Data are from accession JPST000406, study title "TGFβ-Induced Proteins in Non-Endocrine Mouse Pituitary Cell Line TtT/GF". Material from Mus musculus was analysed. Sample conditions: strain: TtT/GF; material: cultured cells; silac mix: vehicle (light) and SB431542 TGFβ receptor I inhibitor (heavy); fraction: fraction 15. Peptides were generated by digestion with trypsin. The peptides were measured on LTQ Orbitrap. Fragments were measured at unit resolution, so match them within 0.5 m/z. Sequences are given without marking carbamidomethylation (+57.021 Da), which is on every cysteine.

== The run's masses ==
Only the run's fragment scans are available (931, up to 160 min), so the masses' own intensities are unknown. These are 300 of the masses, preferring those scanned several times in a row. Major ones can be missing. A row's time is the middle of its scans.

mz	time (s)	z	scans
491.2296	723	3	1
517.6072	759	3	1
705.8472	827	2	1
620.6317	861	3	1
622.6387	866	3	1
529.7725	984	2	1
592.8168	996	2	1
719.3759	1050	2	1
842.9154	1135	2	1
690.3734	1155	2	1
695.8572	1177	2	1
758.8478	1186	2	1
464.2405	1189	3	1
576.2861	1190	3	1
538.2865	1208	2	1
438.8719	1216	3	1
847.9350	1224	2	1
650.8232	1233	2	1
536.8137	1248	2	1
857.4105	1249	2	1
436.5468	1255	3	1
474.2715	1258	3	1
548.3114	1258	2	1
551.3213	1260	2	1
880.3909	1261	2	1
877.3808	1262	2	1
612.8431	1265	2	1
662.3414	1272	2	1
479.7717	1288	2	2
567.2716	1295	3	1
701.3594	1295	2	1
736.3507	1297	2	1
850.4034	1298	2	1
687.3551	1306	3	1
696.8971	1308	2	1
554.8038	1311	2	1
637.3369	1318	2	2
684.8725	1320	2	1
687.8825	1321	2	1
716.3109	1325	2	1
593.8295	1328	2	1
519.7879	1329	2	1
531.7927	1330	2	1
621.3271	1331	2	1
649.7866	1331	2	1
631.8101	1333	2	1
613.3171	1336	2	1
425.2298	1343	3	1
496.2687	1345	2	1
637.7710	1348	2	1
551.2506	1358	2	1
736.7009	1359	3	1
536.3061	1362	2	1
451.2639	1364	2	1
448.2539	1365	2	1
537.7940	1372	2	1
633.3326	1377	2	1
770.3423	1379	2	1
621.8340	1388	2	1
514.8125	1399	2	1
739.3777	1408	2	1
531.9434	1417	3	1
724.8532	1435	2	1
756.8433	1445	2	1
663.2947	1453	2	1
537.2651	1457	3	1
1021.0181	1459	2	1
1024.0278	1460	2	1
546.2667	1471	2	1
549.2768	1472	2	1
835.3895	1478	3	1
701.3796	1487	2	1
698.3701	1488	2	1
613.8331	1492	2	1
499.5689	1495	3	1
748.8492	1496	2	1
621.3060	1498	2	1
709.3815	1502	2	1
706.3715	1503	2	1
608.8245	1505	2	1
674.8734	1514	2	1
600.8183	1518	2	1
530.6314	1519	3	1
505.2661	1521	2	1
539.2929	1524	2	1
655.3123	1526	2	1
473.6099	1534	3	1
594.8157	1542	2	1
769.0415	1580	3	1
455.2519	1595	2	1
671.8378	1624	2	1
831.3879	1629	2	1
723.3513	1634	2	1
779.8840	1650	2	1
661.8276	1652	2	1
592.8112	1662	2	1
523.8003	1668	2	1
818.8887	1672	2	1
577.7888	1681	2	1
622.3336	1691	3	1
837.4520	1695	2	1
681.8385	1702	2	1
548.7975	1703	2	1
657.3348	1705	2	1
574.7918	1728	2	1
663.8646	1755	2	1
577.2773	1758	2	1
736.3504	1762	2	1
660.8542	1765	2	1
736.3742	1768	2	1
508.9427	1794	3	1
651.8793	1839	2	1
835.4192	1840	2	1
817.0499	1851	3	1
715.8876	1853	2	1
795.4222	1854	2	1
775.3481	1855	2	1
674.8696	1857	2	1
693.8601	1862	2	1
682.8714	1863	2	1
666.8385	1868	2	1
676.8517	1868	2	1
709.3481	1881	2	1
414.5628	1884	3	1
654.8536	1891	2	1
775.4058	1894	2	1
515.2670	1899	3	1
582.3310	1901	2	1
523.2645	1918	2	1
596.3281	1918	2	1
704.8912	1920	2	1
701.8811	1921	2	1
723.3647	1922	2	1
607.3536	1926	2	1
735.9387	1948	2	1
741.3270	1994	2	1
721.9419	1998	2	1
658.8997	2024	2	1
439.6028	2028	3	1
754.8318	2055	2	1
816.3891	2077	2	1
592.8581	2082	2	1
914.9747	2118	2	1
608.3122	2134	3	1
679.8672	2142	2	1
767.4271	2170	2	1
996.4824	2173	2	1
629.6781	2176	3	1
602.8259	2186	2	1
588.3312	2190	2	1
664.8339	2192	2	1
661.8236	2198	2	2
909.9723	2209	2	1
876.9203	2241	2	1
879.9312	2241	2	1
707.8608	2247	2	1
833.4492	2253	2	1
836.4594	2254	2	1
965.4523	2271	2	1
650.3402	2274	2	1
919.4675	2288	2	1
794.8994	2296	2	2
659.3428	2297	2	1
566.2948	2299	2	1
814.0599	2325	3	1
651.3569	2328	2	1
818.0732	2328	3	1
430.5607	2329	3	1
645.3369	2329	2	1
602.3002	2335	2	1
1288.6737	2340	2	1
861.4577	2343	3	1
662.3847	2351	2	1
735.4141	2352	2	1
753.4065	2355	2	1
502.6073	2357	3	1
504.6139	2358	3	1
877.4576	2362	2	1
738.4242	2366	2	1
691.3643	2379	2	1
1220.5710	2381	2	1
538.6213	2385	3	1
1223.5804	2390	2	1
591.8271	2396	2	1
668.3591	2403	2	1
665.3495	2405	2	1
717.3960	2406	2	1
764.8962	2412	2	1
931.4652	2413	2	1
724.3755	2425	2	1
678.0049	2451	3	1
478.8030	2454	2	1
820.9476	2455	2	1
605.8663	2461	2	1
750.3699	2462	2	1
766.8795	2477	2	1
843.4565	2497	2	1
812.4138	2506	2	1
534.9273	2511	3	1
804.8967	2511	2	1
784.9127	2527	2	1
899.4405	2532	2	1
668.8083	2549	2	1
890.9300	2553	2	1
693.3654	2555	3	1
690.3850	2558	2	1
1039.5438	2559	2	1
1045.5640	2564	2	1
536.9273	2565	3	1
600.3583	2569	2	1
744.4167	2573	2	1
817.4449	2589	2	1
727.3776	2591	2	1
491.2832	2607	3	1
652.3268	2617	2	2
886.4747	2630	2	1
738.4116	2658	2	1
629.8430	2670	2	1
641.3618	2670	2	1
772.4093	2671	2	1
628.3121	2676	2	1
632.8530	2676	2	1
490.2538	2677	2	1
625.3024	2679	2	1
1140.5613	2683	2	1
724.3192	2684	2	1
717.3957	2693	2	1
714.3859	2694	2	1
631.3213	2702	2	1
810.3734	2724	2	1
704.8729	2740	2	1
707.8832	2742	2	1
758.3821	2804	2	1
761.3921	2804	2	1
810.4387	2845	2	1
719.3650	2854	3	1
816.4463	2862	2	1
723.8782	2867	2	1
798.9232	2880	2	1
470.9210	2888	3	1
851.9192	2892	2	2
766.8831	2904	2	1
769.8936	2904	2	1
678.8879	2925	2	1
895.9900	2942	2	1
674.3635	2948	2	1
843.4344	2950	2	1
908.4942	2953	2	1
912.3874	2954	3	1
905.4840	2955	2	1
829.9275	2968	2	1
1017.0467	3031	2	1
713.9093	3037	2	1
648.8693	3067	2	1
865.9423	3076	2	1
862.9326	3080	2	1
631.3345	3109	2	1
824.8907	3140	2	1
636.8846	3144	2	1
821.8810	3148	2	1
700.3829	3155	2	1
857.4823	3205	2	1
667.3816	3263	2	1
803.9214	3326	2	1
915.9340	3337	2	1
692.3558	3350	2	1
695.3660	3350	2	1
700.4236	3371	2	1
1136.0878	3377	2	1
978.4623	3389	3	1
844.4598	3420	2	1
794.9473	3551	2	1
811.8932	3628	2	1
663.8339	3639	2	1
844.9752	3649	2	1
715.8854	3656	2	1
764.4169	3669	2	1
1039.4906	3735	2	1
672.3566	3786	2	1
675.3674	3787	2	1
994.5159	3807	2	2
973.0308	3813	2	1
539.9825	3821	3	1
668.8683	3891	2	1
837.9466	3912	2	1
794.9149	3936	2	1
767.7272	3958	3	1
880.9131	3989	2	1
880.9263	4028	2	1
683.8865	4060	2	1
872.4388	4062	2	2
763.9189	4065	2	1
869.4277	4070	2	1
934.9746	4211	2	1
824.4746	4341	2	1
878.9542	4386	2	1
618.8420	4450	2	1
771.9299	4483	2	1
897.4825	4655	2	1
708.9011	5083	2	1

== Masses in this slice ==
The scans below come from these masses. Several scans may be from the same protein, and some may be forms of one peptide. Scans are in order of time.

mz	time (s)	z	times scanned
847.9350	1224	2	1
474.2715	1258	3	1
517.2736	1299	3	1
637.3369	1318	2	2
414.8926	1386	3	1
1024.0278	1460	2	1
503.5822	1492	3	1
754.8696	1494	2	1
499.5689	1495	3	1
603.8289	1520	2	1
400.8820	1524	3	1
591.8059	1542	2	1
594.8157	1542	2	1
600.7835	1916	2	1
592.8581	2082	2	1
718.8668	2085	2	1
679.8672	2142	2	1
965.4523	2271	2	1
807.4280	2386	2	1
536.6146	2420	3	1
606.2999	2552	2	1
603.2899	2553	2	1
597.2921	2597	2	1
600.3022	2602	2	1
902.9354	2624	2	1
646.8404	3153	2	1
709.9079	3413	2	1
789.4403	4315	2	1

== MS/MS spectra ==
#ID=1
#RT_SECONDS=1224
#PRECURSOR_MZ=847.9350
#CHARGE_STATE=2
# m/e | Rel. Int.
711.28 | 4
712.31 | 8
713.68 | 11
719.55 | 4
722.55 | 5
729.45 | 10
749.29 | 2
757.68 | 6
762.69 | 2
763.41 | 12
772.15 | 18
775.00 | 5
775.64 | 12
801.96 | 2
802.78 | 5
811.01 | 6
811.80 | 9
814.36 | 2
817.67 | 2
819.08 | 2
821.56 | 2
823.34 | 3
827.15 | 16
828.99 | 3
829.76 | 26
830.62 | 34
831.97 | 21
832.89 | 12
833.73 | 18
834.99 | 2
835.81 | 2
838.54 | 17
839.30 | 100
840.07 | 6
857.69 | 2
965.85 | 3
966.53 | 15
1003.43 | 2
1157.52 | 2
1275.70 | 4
Ions assigned: {"839.30": "p-H2O++", "772.15": "b13++", "966.53": "y8+", "729.45": "b6+", "712.31": "b6-NH3+", "719.55": "y12++", "711.28": "b6-H2O+", "1275.70": "y11+"}
First choice: QER(+6)PPDYQHSAQVK(+6), probability 75%
From: Extended synaptotagmin-2 (Esyt2, Q3TZZ7), if the peptide is right

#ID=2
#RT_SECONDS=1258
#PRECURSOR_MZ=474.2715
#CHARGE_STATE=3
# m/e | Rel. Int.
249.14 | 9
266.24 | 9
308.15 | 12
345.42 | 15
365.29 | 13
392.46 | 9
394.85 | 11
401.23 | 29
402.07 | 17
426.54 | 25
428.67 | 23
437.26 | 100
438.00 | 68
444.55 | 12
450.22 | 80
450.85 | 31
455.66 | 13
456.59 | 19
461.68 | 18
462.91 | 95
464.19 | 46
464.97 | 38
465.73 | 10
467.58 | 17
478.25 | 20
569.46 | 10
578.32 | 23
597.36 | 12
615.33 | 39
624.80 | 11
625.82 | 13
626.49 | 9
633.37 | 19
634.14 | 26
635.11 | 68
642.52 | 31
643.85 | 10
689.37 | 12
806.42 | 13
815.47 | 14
Ions assigned: {"450.22": "a4+", "635.11": "b11++", "615.33": "y5+", "642.52": "y11++", "578.32": "y10++ or a5+", "478.25": "y4+ or b4+", "815.47": "y7+", "625.82": "b11-H2O++", "806.42": "b7+", "365.29": "b3+", "597.36": "y5-H2O+", "689.37": "b6-H2O+", "308.15": "y5++", "394.85": "b7-H2O++", "266.24": "b2+"}
First choice: HQVIQTVHPVEK(+6), probability 99%
From: Activity-dependent neuroprotector homeobox protein (Adnp, Q9Z103)

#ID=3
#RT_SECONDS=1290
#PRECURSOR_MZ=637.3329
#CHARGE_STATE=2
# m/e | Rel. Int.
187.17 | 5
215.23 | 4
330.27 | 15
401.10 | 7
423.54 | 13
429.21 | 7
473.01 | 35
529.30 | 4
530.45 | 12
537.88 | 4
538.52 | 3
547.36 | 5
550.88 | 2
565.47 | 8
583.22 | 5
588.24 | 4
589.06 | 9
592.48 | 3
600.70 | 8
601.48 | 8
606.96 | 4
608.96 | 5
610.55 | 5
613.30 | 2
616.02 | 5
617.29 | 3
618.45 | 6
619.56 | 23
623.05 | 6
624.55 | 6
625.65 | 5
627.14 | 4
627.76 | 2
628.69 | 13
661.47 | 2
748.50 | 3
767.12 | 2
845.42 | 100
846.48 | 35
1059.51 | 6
Ions assigned: {"845.42": "y7+", "473.01": "y8++", "846.48": "y7+ isotope", "330.27": "b3+", "423.54": "y7++", "530.45": "y9++", "401.10": "a4+", "1059.51": "y9+", "187.17": "a2+", "215.23": "b2+", "748.50": "y6+", "661.47": "y5+", "613.30": "b6+"}
First choice: TLDVPSSQQHR(+6), probability 99%
From: Unconventional myosin-IXb (Myo9b, Q9QY06)

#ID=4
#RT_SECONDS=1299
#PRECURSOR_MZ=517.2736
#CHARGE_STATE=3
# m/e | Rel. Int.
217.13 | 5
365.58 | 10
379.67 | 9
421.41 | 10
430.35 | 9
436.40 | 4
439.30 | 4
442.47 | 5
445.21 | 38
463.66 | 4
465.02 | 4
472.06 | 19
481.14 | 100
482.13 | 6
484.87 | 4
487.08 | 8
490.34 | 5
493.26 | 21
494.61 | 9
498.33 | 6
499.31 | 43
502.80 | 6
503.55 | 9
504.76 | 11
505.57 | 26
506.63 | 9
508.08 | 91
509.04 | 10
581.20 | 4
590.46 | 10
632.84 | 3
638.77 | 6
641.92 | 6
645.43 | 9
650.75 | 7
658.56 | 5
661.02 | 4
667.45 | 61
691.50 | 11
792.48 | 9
Ions assigned: {"508.08": "b5+", "667.45": "y13++", "691.50": "y7+", "590.46": "y11++", "509.04": "b5+ isotope", "421.41": "b8-H2O++", "645.43": "b6+", "792.48": "y8+", "430.35": "b8++", "503.55": "y5+", "379.67": "b7++", "641.92": "b13-H2O++", "217.13": "b2+", "490.34": "b5-H2O+"}
First choice: SEGPHHITSTPGVPK(+6), probability 99%
From: Signal-induced proliferation-associated 1-like protein 1 (Sipa1l1, Q8C0T5)

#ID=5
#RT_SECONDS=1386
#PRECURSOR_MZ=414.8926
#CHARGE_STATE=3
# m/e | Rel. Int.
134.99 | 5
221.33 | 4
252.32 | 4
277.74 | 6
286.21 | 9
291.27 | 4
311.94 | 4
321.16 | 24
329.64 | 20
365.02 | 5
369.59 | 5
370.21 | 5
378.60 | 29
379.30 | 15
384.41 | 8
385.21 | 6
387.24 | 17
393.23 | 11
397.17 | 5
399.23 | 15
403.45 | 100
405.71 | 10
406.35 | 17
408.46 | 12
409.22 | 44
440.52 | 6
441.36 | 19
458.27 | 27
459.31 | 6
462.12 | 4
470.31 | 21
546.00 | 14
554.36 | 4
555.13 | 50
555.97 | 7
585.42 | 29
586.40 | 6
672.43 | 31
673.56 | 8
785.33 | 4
Ions assigned: {"555.13": "y10++", "409.22": "p-H2O+++", "672.43": "y6+", "585.42": "y5+", "458.27": "b4+", "321.16": "b3+", "470.31": "y4+", "329.64": "b6++", "387.24": "b7++", "399.23": "y3+", "546.00": "y10-H2O++", "393.23": "y7++", "286.21": "b5++", "384.41": "y7-H2O++", "673.56": "y6+ isotope", "459.31": "b4+ isotope", "586.40": "y5+ isotope", "252.32": "y2+", "785.33": "y7+", "554.36": "b5-NH3+"}
First choice: K(+6)GEHLSDAFAR(+6), probability 99%
From: Glutathione S-transferase theta-1 (Gstt1, Q64471)

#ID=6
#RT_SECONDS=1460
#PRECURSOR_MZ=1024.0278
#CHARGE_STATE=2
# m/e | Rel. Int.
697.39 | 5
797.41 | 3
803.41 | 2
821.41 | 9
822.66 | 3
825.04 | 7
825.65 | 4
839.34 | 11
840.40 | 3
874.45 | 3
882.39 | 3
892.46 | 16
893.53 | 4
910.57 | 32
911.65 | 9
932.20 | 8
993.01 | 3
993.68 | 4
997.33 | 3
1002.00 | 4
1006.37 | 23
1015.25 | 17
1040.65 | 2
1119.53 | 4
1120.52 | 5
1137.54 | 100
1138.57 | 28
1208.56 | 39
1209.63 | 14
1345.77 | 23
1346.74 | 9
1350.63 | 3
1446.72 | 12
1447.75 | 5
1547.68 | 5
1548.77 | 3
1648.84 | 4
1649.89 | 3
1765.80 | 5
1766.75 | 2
Ions assigned: {"1137.54": "y10+", "1208.56": "y11+", "910.57": "b9+", "1138.57": "y10+ isotope", "1345.77": "y12+", "1015.25": "p-H2O++", "892.46": "b9-H2O+", "1209.63": "y11+ isotope", "1446.72": "y13+", "839.34": "b8+", "1346.74": "y12+ isotope", "821.41": "b8-H2O+", "911.65": "b9+ isotope", "932.20": "y17++", "825.04": "y15++", "1547.68": "y14+", "697.39": "y6+", "1447.75": "y13+ isotope", "1120.52": "y10-NH3+", "1765.80": "b17+", "1119.53": "y10-H2O+", "1648.84": "y15+", "893.53": "b9-H2O+ isotope", "882.39": "a9+", "1350.63": "b13+", "840.40": "b8+ isotope", "1649.89": "y15+ isotope", "1548.77": "y14+ isotope", "1766.75": "b17+ isotope", "1040.65": "y9+"}
First choice: IATITTTHAPSQQGTQETR(+6), probability 99%
From: Membrane-associated guanylate kinase, WW and PDZ domain-containing protein 1 (Magi1, Q6RHR9)

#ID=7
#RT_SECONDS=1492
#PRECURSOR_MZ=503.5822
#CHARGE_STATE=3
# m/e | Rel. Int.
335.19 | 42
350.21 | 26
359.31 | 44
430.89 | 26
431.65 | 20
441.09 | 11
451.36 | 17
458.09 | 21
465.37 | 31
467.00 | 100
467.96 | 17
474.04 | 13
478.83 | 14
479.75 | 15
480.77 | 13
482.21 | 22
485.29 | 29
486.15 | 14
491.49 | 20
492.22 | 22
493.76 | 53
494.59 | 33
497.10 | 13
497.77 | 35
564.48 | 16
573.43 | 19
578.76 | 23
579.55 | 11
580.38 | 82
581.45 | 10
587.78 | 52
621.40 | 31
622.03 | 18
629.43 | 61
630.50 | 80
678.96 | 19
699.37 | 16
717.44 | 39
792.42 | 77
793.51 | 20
Ions assigned: {"580.38": "y5+", "630.50": "b10++", "792.42": "b6+", "629.43": "b5+", "587.78": "y9++", "359.31": "y6++", "335.19": "b3+", "717.44": "y6+", "497.77": "p-H2O+++", "465.37": "b7++", "482.21": "b4+", "793.51": "b6+ isotope", "678.96": "b11++", "573.43": "b9++", "564.48": "b9-H2O++", "441.09": "y7++", "581.45": "y5+ isotope"}
First choice: R(+6)GDFFYHSENPK(+6), probability 99%
From: Transmembrane protein 43 (Tmem43, Q9DBS1)

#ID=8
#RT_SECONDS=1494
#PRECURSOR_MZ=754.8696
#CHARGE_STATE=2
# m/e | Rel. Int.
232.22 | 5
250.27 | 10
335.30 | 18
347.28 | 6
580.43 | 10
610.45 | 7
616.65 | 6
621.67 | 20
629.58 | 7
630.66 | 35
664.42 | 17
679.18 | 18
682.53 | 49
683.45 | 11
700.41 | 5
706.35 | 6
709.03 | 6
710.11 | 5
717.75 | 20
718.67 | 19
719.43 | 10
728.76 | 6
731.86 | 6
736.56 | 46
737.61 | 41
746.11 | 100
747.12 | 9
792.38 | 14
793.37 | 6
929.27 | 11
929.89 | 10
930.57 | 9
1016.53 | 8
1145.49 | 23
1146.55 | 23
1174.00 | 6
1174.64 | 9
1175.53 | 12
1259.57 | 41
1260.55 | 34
The same neutral mass as scan 7, in a different charge state and at about the same time. The peaks in common include that scan's b3+, b5+, b6+, b10++, b11++ and y5+.
Ions assigned: {"746.11": "p-H2O++", "1259.57": "b10+", "630.66": "b10++", "1260.55": "b10+ isotope", "1145.49": "b9+", "679.18": "b11++", "335.30": "b3+", "792.38": "b6+", "929.27": "b7+", "580.43": "y5+", "250.27": "y2+", "1174.64": "y9+", "1016.53": "b8+", "629.58": "b5+", "793.37": "b6+ isotope", "347.28": "y3-NH3+", "232.22": "y2-H2O+", "700.41": "y6-NH3+"}
First choice: R(+6)GDFFYHSENPK(+6), probability 99%
From: Transmembrane protein 43 (Tmem43, Q9DBS1)

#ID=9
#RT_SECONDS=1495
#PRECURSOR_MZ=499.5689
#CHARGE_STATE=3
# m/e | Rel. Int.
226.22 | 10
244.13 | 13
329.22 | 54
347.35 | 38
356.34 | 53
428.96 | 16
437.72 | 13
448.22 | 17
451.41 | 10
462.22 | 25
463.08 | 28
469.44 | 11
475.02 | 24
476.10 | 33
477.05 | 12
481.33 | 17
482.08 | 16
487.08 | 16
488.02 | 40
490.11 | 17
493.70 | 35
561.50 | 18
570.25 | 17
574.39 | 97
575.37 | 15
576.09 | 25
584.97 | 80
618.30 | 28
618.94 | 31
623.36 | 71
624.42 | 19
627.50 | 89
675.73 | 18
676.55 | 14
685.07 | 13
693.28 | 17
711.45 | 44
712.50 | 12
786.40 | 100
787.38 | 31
Ions assigned: {"786.40": "b6+", "574.39": "y5+", "627.50": "b10++", "584.97": "y9++", "623.36": "b5+", "329.22": "b3+", "356.34": "y6++", "711.45": "y6+", "493.70": "p-H2O+++", "787.38": "b6+ isotope", "618.30": "b10-H2O++", "462.22": "b7++", "624.42": "b5+ isotope", "675.73": "b11++", "561.50": "b9-H2O++", "570.25": "b9++", "428.96": "y7-H2O++ or y10+++", "575.37": "y5+ isotope", "437.72": "y7++", "244.13": "y2+", "712.50": "y6+ isotope", "226.22": "y2-H2O+"}
First choice: RGDFFYHSENPK, probability 99%
From: Transmembrane protein 43 (Tmem43, Q9DBS1)

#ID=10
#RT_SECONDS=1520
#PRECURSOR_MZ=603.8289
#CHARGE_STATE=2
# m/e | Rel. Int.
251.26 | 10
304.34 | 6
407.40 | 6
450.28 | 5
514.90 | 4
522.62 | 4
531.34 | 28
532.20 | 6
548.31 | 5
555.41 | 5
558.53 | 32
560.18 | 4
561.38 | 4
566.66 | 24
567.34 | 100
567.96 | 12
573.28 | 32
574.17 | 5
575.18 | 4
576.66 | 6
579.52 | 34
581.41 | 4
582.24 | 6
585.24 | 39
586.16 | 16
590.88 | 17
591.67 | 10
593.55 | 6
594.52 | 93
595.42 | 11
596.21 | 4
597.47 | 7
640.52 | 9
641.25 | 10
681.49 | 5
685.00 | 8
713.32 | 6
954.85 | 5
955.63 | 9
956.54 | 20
Ions assigned: none
First choice: no peptide assigned

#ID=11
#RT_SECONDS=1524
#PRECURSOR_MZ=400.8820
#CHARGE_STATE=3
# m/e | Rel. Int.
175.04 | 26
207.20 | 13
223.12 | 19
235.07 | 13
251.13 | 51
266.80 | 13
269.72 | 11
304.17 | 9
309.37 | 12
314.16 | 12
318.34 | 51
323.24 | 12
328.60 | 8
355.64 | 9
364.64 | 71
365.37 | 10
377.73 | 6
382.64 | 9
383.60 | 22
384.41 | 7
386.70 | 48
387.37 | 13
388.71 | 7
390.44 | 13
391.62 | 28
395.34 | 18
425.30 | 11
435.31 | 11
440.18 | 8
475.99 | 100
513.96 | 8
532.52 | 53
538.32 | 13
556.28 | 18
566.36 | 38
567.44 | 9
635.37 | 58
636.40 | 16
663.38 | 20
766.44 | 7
Ions assigned: {"475.99": "y8++", "635.37": "y5+", "532.52": "y9++", "318.34": "y5++", "251.13": "b2+", "566.36": "b5+", "175.04": "y1+", "383.60": "y6++", "663.38": "b6+", "223.12": "a2+", "636.40": "y5+ isotope", "538.32": "y4+", "323.24": "b6-H2O++", "309.37": "y5-H2O++", "269.72": "y4++", "435.31": "b4+", "567.44": "b5+ isotope", "304.17": "y2+", "513.96": "b9++", "766.44": "y6+"}
First choice: HLALMPHPER, probability 99%
From: Phosphoribosylformylglycinamidine synthase (Pfas, Q5SUR0)

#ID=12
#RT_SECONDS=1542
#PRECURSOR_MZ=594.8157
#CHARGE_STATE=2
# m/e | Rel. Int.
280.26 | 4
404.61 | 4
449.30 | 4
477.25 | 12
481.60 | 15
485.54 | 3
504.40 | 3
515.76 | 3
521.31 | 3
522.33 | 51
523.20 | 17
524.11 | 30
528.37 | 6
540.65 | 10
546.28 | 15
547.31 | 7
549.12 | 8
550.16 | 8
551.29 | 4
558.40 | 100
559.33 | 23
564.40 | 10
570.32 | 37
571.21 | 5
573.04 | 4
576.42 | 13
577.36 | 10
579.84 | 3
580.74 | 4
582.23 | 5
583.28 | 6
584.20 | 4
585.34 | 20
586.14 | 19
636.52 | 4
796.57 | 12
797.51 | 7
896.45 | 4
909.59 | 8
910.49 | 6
Ions assigned: {"524.11": "y9++", "796.57": "y7+", "909.59": "y8+", "797.51": "y7+ isotope", "910.49": "y8+ isotope", "636.52": "y6+", "280.26": "b3+"}
First choice: AAHLCAEAALR(+6), probability 99%
From: Proliferation-associated protein 2G4 (Pa2g4, P50580)

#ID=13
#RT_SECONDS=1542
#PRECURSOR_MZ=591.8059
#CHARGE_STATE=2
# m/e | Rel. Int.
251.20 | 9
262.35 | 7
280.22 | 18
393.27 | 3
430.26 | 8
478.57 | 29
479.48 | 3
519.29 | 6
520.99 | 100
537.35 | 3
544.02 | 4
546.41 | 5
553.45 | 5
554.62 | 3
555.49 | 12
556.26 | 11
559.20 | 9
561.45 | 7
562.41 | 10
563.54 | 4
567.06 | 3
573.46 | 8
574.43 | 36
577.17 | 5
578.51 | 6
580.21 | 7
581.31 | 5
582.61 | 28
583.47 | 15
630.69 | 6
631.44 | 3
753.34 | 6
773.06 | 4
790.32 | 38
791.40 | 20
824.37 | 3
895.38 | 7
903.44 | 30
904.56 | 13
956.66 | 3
Compared with scan 12, the neutral mass is about 6.02 Da lighter. The peaks in common include scan 12's b3+. Moved by the same mass, divided by the ion's charge: scan 12's y7+ to 790.32, y8+ to 903.44, y9++ to 520.99.
Ions assigned: {"520.99": "y9++", "790.32": "y7+", "903.44": "y8+", "582.61": "p-H2O++", "791.40": "y7+ isotope", "280.22": "b3+", "904.56": "y8+ isotope", "559.20": "y5+", "430.26": "y4+", "895.38": "b9+", "753.34": "b7+", "824.37": "b8+", "393.27": "b4+"}
First choice: AAHLCAEAALR, probability 99%
From: Proliferation-associated protein 2G4 (Pa2g4, P50580)

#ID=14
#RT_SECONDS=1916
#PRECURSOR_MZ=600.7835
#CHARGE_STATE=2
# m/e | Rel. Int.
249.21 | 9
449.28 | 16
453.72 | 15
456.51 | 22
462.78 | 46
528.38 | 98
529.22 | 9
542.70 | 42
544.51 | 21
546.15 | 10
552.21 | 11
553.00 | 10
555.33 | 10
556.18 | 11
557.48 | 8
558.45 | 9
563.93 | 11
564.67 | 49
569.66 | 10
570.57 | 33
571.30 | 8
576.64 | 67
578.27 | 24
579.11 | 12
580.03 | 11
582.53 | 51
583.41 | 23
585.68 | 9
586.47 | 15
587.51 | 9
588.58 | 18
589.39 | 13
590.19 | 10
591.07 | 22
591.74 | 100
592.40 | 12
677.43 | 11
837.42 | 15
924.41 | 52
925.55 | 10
Ions assigned: {"591.74": "p-H2O++", "924.41": "y7+", "462.78": "y7++", "544.51": "y8++", "449.28": "y3+", "837.42": "y6+", "677.43": "y5+", "925.55": "y7+ isotope", "249.21": "a2+"}
First choice: LYSCLDHMR(+6), probability 99%
From: HBS1-like protein (Hbs1l, Q69ZS7)

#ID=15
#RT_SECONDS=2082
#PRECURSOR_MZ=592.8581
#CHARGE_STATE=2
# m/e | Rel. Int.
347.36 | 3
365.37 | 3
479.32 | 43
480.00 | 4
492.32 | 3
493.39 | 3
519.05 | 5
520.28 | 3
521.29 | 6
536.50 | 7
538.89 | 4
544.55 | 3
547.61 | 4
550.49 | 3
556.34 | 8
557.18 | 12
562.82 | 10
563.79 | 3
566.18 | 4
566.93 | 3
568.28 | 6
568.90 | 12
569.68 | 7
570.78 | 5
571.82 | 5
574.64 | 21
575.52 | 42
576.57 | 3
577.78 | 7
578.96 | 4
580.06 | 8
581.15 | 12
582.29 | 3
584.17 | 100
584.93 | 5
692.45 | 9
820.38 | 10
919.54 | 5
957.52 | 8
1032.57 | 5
Ions assigned: {"584.17": "p-H2O++", "479.32": "y8++", "820.38": "y7+", "692.45": "y6+", "957.52": "y8+", "536.50": "y9++", "919.54": "b8+", "1032.57": "b9+", "493.39": "b4+", "492.32": "y4+"}
First choice: LNHQAELLLK(+6), probability 99%
From: Dystonin (Dst, Q91ZU6)

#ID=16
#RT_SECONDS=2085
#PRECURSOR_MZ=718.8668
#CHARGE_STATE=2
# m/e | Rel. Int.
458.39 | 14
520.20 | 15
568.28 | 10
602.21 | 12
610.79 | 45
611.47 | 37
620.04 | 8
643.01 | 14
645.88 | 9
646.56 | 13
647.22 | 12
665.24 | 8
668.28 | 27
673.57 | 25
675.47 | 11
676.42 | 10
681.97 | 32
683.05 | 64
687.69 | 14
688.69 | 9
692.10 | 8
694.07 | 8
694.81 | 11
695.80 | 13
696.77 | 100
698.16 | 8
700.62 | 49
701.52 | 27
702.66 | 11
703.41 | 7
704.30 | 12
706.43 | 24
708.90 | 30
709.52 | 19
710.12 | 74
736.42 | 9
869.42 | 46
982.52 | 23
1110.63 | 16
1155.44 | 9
Ions assigned: {"710.12": "p-H2O++", "683.05": "y5+", "869.42": "y6+", "668.28": "y10++", "982.52": "y7+", "1110.63": "y8+", "520.20": "y4+", "643.01": "b10++", "568.28": "b5+", "736.42": "b6-H2O+", "1155.44": "b9+", "665.24": "y5-H2O+", "620.04": "y9++"}
First choice: TPQQLWYTHEK(+6), probability 99%
From: Nucleolar transcription factor 1 (Ubtf, P25976)

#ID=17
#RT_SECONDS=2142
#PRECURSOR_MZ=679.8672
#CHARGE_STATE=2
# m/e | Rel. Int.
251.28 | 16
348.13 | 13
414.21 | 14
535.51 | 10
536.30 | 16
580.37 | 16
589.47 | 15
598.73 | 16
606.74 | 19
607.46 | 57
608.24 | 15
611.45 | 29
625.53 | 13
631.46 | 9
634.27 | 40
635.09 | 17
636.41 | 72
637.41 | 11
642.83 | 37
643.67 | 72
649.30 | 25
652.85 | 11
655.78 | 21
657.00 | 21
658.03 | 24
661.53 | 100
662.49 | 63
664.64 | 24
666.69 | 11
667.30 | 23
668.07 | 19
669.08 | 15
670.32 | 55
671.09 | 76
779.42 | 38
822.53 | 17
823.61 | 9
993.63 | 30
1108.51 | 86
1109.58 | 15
Ions assigned: {"1108.51": "y9+", "671.09": "p-H2O++", "779.42": "y6+", "993.63": "y8+", "611.45": "y10++", "580.37": "b5+", "251.28": "b2+", "1109.58": "y9+ isotope", "348.13": "b3-H2O+"}
First choice: HLDTLHNFVTR(+6), probability 99%
From: Dystonin (Dst, Q91ZU6)

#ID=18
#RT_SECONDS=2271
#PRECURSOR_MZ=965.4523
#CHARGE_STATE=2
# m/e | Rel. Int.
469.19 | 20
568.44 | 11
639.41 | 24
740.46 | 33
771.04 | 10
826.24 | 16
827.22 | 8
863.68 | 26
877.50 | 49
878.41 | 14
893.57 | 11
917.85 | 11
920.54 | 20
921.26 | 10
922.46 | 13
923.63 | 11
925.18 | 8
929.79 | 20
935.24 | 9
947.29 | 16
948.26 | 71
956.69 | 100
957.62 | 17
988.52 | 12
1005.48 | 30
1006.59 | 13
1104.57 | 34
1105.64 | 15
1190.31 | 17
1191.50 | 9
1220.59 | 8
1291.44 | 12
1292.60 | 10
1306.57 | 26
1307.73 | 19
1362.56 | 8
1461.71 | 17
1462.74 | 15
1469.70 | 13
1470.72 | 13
Ions assigned: {"956.69": "p-H2O++", "877.50": "y7+", "1104.57": "y9+", "740.46": "y6+", "1005.48": "y8+", "863.68": "y15++", "1306.57": "y11+", "639.41": "y5+", "469.19": "y3+", "1307.73": "y11+ isotope", "1190.31": "b11+", "1461.71": "b14+", "826.24": "b8+", "1462.74": "b14+ isotope", "1105.64": "y9+ isotope", "878.41": "y7+ isotope", "1470.72": "y12+ isotope", "1006.59": "y8+ isotope", "1469.70": "y12+", "1291.44": "b12+", "988.52": "y8-NH3+", "568.44": "y4+", "1292.60": "b12+ isotope", "771.04": "y13++", "1191.50": "b11+ isotope", "1362.56": "b13+", "925.18": "b9+", "827.22": "b8+ isotope"}
First choice: FGGQAYSDVQHTAVQCR(+6), probability 99%
From: TM2 domain-containing protein 2 (Tm2d2, Q8R0I4)

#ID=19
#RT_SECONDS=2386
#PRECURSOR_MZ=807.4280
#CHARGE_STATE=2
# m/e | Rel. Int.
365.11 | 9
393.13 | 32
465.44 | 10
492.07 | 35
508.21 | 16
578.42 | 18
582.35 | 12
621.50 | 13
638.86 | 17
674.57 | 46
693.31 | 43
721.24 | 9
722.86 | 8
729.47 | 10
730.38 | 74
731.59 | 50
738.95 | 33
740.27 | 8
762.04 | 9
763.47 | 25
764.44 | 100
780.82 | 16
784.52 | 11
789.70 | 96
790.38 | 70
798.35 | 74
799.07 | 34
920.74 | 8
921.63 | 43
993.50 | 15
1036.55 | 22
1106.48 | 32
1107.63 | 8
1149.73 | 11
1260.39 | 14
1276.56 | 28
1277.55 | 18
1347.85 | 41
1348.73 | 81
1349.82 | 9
Ions assigned: {"1348.73": "y12+", "798.35": "p-H2O++", "674.57": "b12++ or y12++", "693.31": "b6+", "921.63": "y8+", "1347.85": "b12+", "738.95": "y13++", "393.13": "y7++", "1106.48": "b9+", "1276.56": "b11+", "1036.55": "y9+", "578.42": "b5+", "638.86": "b11++", "508.21": "y5+", "993.50": "b8+", "621.50": "y6+", "582.35": "b10++", "1149.73": "y10+", "784.52": "y7+", "465.44": "b4+", "1349.82": "y12+ isotope", "1107.63": "b9+ isotope"}
First choice: HQAQIDHYLGLANK(+6), probability 99%
From: Reticulon-4 (Rtn4, Q99P72)

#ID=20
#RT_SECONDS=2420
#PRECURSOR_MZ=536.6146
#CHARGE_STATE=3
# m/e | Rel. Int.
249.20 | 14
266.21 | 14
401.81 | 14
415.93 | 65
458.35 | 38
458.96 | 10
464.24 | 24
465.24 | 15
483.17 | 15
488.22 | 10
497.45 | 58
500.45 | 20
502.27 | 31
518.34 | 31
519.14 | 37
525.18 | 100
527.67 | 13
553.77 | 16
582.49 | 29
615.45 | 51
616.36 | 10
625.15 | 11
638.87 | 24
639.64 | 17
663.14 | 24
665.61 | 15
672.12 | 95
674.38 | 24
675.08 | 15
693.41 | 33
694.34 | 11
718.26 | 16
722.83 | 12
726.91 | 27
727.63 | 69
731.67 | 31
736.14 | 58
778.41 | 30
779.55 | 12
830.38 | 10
Relative to scan 19, the neutral mass is about 6.02 Da lighter. The peaks in common include that scan's b6+, b10++ and b11++. Moved by the same mass, divided by the ion's charge: that scan's y5+ to 502.27, y6+ to 615.45, y7+ to 778.41, y13++ to 736.14.
Ions assigned: {"672.12": "y12++", "415.93": "b7++", "736.14": "y13++", "497.45": "b8++", "615.45": "y6+", "458.35": "y8++", "693.41": "b6+", "731.67": "b13++", "502.27": "y5+", "778.41": "y7+", "582.49": "b10++", "674.38": "b12++", "638.87": "b11++", "553.77": "b9++", "266.21": "b2+", "249.20": "b2-NH3+", "779.55": "y7+ isotope", "694.34": "b6+ isotope", "830.38": "b7+", "488.22": "b13+++ or b8-H2O++", "616.36": "y6+ isotope"}
First choice: HQAQIDHYLGLANK, probability 99%
From: Reticulon-4 (Rtn4, Q99P72)

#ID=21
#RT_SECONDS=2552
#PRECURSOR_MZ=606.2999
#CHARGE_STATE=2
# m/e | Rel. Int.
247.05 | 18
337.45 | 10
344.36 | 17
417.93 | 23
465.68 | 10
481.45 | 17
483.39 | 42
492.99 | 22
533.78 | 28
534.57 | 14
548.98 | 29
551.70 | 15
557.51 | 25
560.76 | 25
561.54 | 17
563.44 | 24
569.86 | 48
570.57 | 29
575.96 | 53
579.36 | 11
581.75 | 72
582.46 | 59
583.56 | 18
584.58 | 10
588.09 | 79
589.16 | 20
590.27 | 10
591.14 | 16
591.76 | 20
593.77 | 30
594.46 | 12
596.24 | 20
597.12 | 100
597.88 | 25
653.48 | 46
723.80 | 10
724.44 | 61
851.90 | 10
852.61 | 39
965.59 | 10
Ions assigned: {"597.12": "p-H2O++", "724.44": "y6+", "582.46": "y4+", "653.48": "y5+", "483.39": "y8++", "852.61": "y7+", "548.98": "y9++", "583.56": "y4+ isotope", "247.05": "b2+", "481.45": "y3+", "344.36": "y2+", "965.59": "y8+"}
First choice: DMLQAATHYR(+6), probability 99%
From: Nuclear pore complex protein Nup133 (Nup133, Q8R0G9)

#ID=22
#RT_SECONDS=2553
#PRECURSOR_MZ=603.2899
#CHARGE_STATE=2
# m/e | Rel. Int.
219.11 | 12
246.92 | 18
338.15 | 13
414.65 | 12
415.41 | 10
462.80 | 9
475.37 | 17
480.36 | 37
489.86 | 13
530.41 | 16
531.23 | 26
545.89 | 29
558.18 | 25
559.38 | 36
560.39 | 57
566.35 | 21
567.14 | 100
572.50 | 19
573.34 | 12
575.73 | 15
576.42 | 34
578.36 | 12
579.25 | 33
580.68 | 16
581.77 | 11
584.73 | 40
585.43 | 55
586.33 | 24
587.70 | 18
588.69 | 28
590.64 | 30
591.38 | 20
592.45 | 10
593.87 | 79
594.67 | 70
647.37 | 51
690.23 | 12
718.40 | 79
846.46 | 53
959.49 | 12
Compared with scan 21, the neutral mass is about 6.02 Da lighter. The peaks in common include that scan's b2+. Moved by the same mass: that scan's y2+ to 338.15, y3+ to 475.37, y4+ to 576.42, y5+ to 647.37, y6+ to 718.40.
Ions assigned: {"593.87": "p-H2O++", "718.40": "y6+", "846.46": "y7+", "647.37": "y5+", "480.36": "y8++", "559.38": "b5+", "576.42": "y4+", "545.89": "y9++", "246.92": "b2+", "475.37": "y3+", "338.15": "y2+", "219.11": "a2+", "959.49": "y8+"}
First choice: DMLQAATHYR, probability 99%
From: Nuclear pore complex protein Nup133 (Nup133, Q8R0G9)

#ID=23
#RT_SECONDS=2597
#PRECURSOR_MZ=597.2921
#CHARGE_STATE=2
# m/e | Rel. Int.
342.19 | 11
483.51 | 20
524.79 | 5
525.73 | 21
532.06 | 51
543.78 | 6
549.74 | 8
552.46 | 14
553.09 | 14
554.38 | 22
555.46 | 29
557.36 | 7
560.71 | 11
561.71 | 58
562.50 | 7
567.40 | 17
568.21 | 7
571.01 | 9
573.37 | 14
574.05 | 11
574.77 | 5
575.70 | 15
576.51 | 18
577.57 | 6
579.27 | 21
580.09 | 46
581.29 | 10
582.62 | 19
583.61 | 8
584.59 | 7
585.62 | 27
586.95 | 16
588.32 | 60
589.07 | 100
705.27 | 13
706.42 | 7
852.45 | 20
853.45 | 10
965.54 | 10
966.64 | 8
Ions assigned: {"588.32": "p-H2O++", "532.06": "y8++", "852.45": "y6+", "483.51": "y7++", "576.51": "y4+", "705.27": "y5+", "342.19": "b3+", "853.45": "y6+ isotope", "965.54": "y7+", "706.42": "y5+ isotope", "577.57": "y4+ isotope"}
First choice: MPLFEHYTR, probability 99%
From: Cytosol aminopeptidase (Lap3, Q9CPY7)

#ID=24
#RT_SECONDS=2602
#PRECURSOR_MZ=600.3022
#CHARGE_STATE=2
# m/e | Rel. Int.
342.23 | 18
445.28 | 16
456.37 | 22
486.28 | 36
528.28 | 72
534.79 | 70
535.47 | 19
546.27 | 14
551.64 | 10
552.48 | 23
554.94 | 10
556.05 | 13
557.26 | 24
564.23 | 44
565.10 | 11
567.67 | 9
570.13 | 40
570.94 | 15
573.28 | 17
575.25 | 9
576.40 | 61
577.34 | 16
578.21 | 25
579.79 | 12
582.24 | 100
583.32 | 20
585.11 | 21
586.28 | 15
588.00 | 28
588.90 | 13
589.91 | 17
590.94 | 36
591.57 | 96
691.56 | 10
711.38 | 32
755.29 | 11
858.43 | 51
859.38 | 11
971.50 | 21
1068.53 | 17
Against scan 23, this peptide measures about 6.02 Da heavier. Recurring here: that scan's b3+. Shifted by that mass, divided by the ion's charge: that scan's y4+ to 582.24, y5+ to 711.38, y6+ to 858.43, y7+ to 971.50, y7++ to 486.28.
Ions assigned: {"582.24": "y4+", "591.57": "p-H2O++", "534.79": "y8++", "858.43": "y6+", "486.28": "y7++", "711.38": "y5+", "971.50": "y7+", "583.32": "y4+ isotope", "342.23": "b3+", "1068.53": "y8+", "445.28": "y3+", "859.38": "y6+ isotope", "755.29": "b6+"}
First choice: MPLFEHYTR(+6), probability 99%
From: Cytosol aminopeptidase (Lap3, Q9CPY7)

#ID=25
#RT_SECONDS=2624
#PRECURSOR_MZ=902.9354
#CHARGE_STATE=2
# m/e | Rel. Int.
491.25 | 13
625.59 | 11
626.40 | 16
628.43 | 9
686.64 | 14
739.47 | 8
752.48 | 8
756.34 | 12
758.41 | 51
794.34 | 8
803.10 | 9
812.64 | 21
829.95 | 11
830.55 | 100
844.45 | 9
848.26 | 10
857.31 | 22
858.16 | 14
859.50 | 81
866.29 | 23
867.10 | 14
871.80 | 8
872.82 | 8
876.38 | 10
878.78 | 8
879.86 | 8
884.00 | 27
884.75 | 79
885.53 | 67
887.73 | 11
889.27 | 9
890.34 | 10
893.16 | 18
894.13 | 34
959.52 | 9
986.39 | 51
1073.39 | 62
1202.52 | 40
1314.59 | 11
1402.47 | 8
Ions assigned: {"1073.39": "y9+", "986.39": "y8+", "1202.52": "y10+", "894.13": "p-H2O++", "491.25": "y4+", "1314.59": "b12+", "628.43": "y5+", "844.45": "y15-H2O++", "889.27": "y7+", "803.10": "y14++", "1402.47": "y12+", "752.48": "y13++"}
First choice: VTTTSIESPFNHGCVR, probability 99%
From: Palmitoyltransferase ZDHHC17 (Zdhhc17, Q80TN5)

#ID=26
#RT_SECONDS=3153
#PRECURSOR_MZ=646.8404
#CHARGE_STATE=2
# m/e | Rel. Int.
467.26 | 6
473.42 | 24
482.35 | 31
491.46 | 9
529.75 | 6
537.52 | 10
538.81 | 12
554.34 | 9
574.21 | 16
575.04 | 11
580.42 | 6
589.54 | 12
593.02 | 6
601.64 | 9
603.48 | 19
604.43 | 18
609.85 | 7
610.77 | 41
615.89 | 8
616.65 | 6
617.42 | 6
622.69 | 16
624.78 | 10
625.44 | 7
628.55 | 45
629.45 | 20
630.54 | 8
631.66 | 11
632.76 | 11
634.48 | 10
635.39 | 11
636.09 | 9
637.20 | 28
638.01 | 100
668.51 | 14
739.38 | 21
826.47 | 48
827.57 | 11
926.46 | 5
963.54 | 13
Ions assigned: {"638.01": "p-H2O++", "826.47": "y8+", "482.35": "y9++", "739.38": "y7+", "668.51": "y6+", "963.54": "y9+", "589.54": "y11++", "537.52": "y5+", "554.34": "b5+", "625.44": "b6+", "580.42": "y11-H2O++", "467.26": "b4+", "926.46": "b9+"}
First choice: DTLHSAMAVVSR(+6), probability 99%
From: E3 ubiquitin-protein ligase HECTD1 (Hectd1, Q69ZR2)

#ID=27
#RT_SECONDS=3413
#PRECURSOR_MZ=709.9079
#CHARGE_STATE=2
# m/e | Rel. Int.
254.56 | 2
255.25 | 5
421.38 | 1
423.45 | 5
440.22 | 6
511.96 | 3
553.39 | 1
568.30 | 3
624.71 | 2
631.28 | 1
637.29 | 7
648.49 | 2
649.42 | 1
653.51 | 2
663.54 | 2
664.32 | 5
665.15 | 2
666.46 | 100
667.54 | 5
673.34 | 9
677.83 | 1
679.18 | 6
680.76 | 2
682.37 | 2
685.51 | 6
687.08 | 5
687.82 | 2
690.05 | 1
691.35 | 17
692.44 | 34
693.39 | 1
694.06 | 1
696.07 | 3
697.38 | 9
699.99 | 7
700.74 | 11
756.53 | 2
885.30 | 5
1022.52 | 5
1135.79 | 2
Ions assigned: {"700.74": "p-H2O++", "1022.52": "y8+", "885.30": "y7+", "511.96": "y8++"}
First choice: IGILHENFQTLK(+6), probability 90%
From: Cytoplasmic dynein 1 light intermediate chain 1 (Dync1li1, Q8R1Q8)

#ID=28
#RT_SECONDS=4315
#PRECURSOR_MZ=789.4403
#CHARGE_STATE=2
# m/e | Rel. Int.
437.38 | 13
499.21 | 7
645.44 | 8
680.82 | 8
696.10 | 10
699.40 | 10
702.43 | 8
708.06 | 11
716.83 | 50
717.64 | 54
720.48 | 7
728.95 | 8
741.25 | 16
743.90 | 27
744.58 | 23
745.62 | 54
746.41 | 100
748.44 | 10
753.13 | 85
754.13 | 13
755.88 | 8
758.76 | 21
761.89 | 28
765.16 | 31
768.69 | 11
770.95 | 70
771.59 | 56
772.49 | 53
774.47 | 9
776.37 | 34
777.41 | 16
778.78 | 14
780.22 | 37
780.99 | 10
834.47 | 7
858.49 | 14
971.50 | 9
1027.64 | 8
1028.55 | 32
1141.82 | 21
Ions assigned: {"780.22": "p-H2O++", "1028.55": "y9+", "744.58": "y6+", "1141.82": "y10+", "858.49": "y7+", "437.38": "b4+", "971.50": "y8+", "645.44": "y5+", "702.43": "b7-H2O+", "834.47": "b8+", "720.48": "b7+"}
First choice: VSHLLGINVTDFTR(+6), probability 99%
From: Myosin-9 (Myh9, Q8VDD5)

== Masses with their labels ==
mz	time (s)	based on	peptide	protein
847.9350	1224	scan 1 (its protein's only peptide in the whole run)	QER(+6)PPDYQHSAQVK(+6) (uncertain)	Esyt2, if the peptide is right (rests on one peptide)
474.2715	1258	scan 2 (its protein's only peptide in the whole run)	HQVIQTVHPVEK(+6)	Adnp (rests on one peptide)
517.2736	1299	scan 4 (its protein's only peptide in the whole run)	SEGPHHITSTPGVPK(+6)	Sipa1l1 (rests on one peptide)
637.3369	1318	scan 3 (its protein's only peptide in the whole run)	TLDVPSSQQHR(+6)	Myo9b (rests on one peptide)
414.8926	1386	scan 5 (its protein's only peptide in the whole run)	K(+6)GEHLSDAFAR(+6)	Gstt1 (rests on one peptide)
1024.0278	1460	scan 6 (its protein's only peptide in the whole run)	IATITTTHAPSQQGTQETR(+6)	Magi1 (rests on one peptide)
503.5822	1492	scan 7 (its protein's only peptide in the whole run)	R(+6)GDFFYHSENPK(+6)	Tmem43 (rests on one peptide)
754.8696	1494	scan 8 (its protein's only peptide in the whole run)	R(+6)GDFFYHSENPK(+6)	Tmem43 (rests on one peptide)
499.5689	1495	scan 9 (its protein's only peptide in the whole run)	RGDFFYHSENPK	Tmem43 (rests on one peptide)
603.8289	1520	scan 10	unknown	-
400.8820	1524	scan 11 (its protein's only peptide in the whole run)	HLALMPHPER	Pfas (rests on one peptide)
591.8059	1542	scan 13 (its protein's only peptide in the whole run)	AAHLCAEAALR	Pa2g4 (rests on one peptide)
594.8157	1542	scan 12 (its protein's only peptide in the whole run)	AAHLCAEAALR(+6)	Pa2g4 (rests on one peptide)
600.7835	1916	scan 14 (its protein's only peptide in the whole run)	LYSCLDHMR(+6)	Hbs1l (rests on one peptide)
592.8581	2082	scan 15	LNHQAELLLK(+6)	Dst
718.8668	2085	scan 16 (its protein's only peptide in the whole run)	TPQQLWYTHEK(+6)	Ubtf (rests on one peptide)
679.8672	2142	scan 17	HLDTLHNFVTR(+6)	Dst
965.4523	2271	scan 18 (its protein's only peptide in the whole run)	FGGQAYSDVQHTAVQCR(+6)	Tm2d2 (rests on one peptide)
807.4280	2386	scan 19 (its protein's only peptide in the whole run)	HQAQIDHYLGLANK(+6)	Rtn4 (rests on one peptide)
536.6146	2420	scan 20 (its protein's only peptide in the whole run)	HQAQIDHYLGLANK	Rtn4 (rests on one peptide)
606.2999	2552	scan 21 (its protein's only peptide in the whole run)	DMLQAATHYR(+6)	Nup133 (rests on one peptide)
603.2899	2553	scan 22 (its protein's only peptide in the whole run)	DMLQAATHYR	Nup133 (rests on one peptide)
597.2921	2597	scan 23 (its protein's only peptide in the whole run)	MPLFEHYTR	Lap3 (rests on one peptide)
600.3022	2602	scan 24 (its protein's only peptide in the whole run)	MPLFEHYTR(+6)	Lap3 (rests on one peptide)
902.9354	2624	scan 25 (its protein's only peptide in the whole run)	VTTTSIESPFNHGCVR	Zdhhc17 (rests on one peptide)
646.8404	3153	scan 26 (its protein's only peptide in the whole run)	DTLHSAMAVVSR(+6)	Hectd1 (rests on one peptide)
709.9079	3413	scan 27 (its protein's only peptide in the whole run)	IGILHENFQTLK(+6)	Dync1li1 (rests on one peptide)
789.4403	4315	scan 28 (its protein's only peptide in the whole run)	VSHLLGINVTDFTR(+6)	Myh9 (rests on one peptide)

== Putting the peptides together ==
- Scans 15 and 17: 2 peptides of Dystonin (Dst, Q91ZU6). These scans cover residues 697-707 and 6149-6158 of its 7393 residues.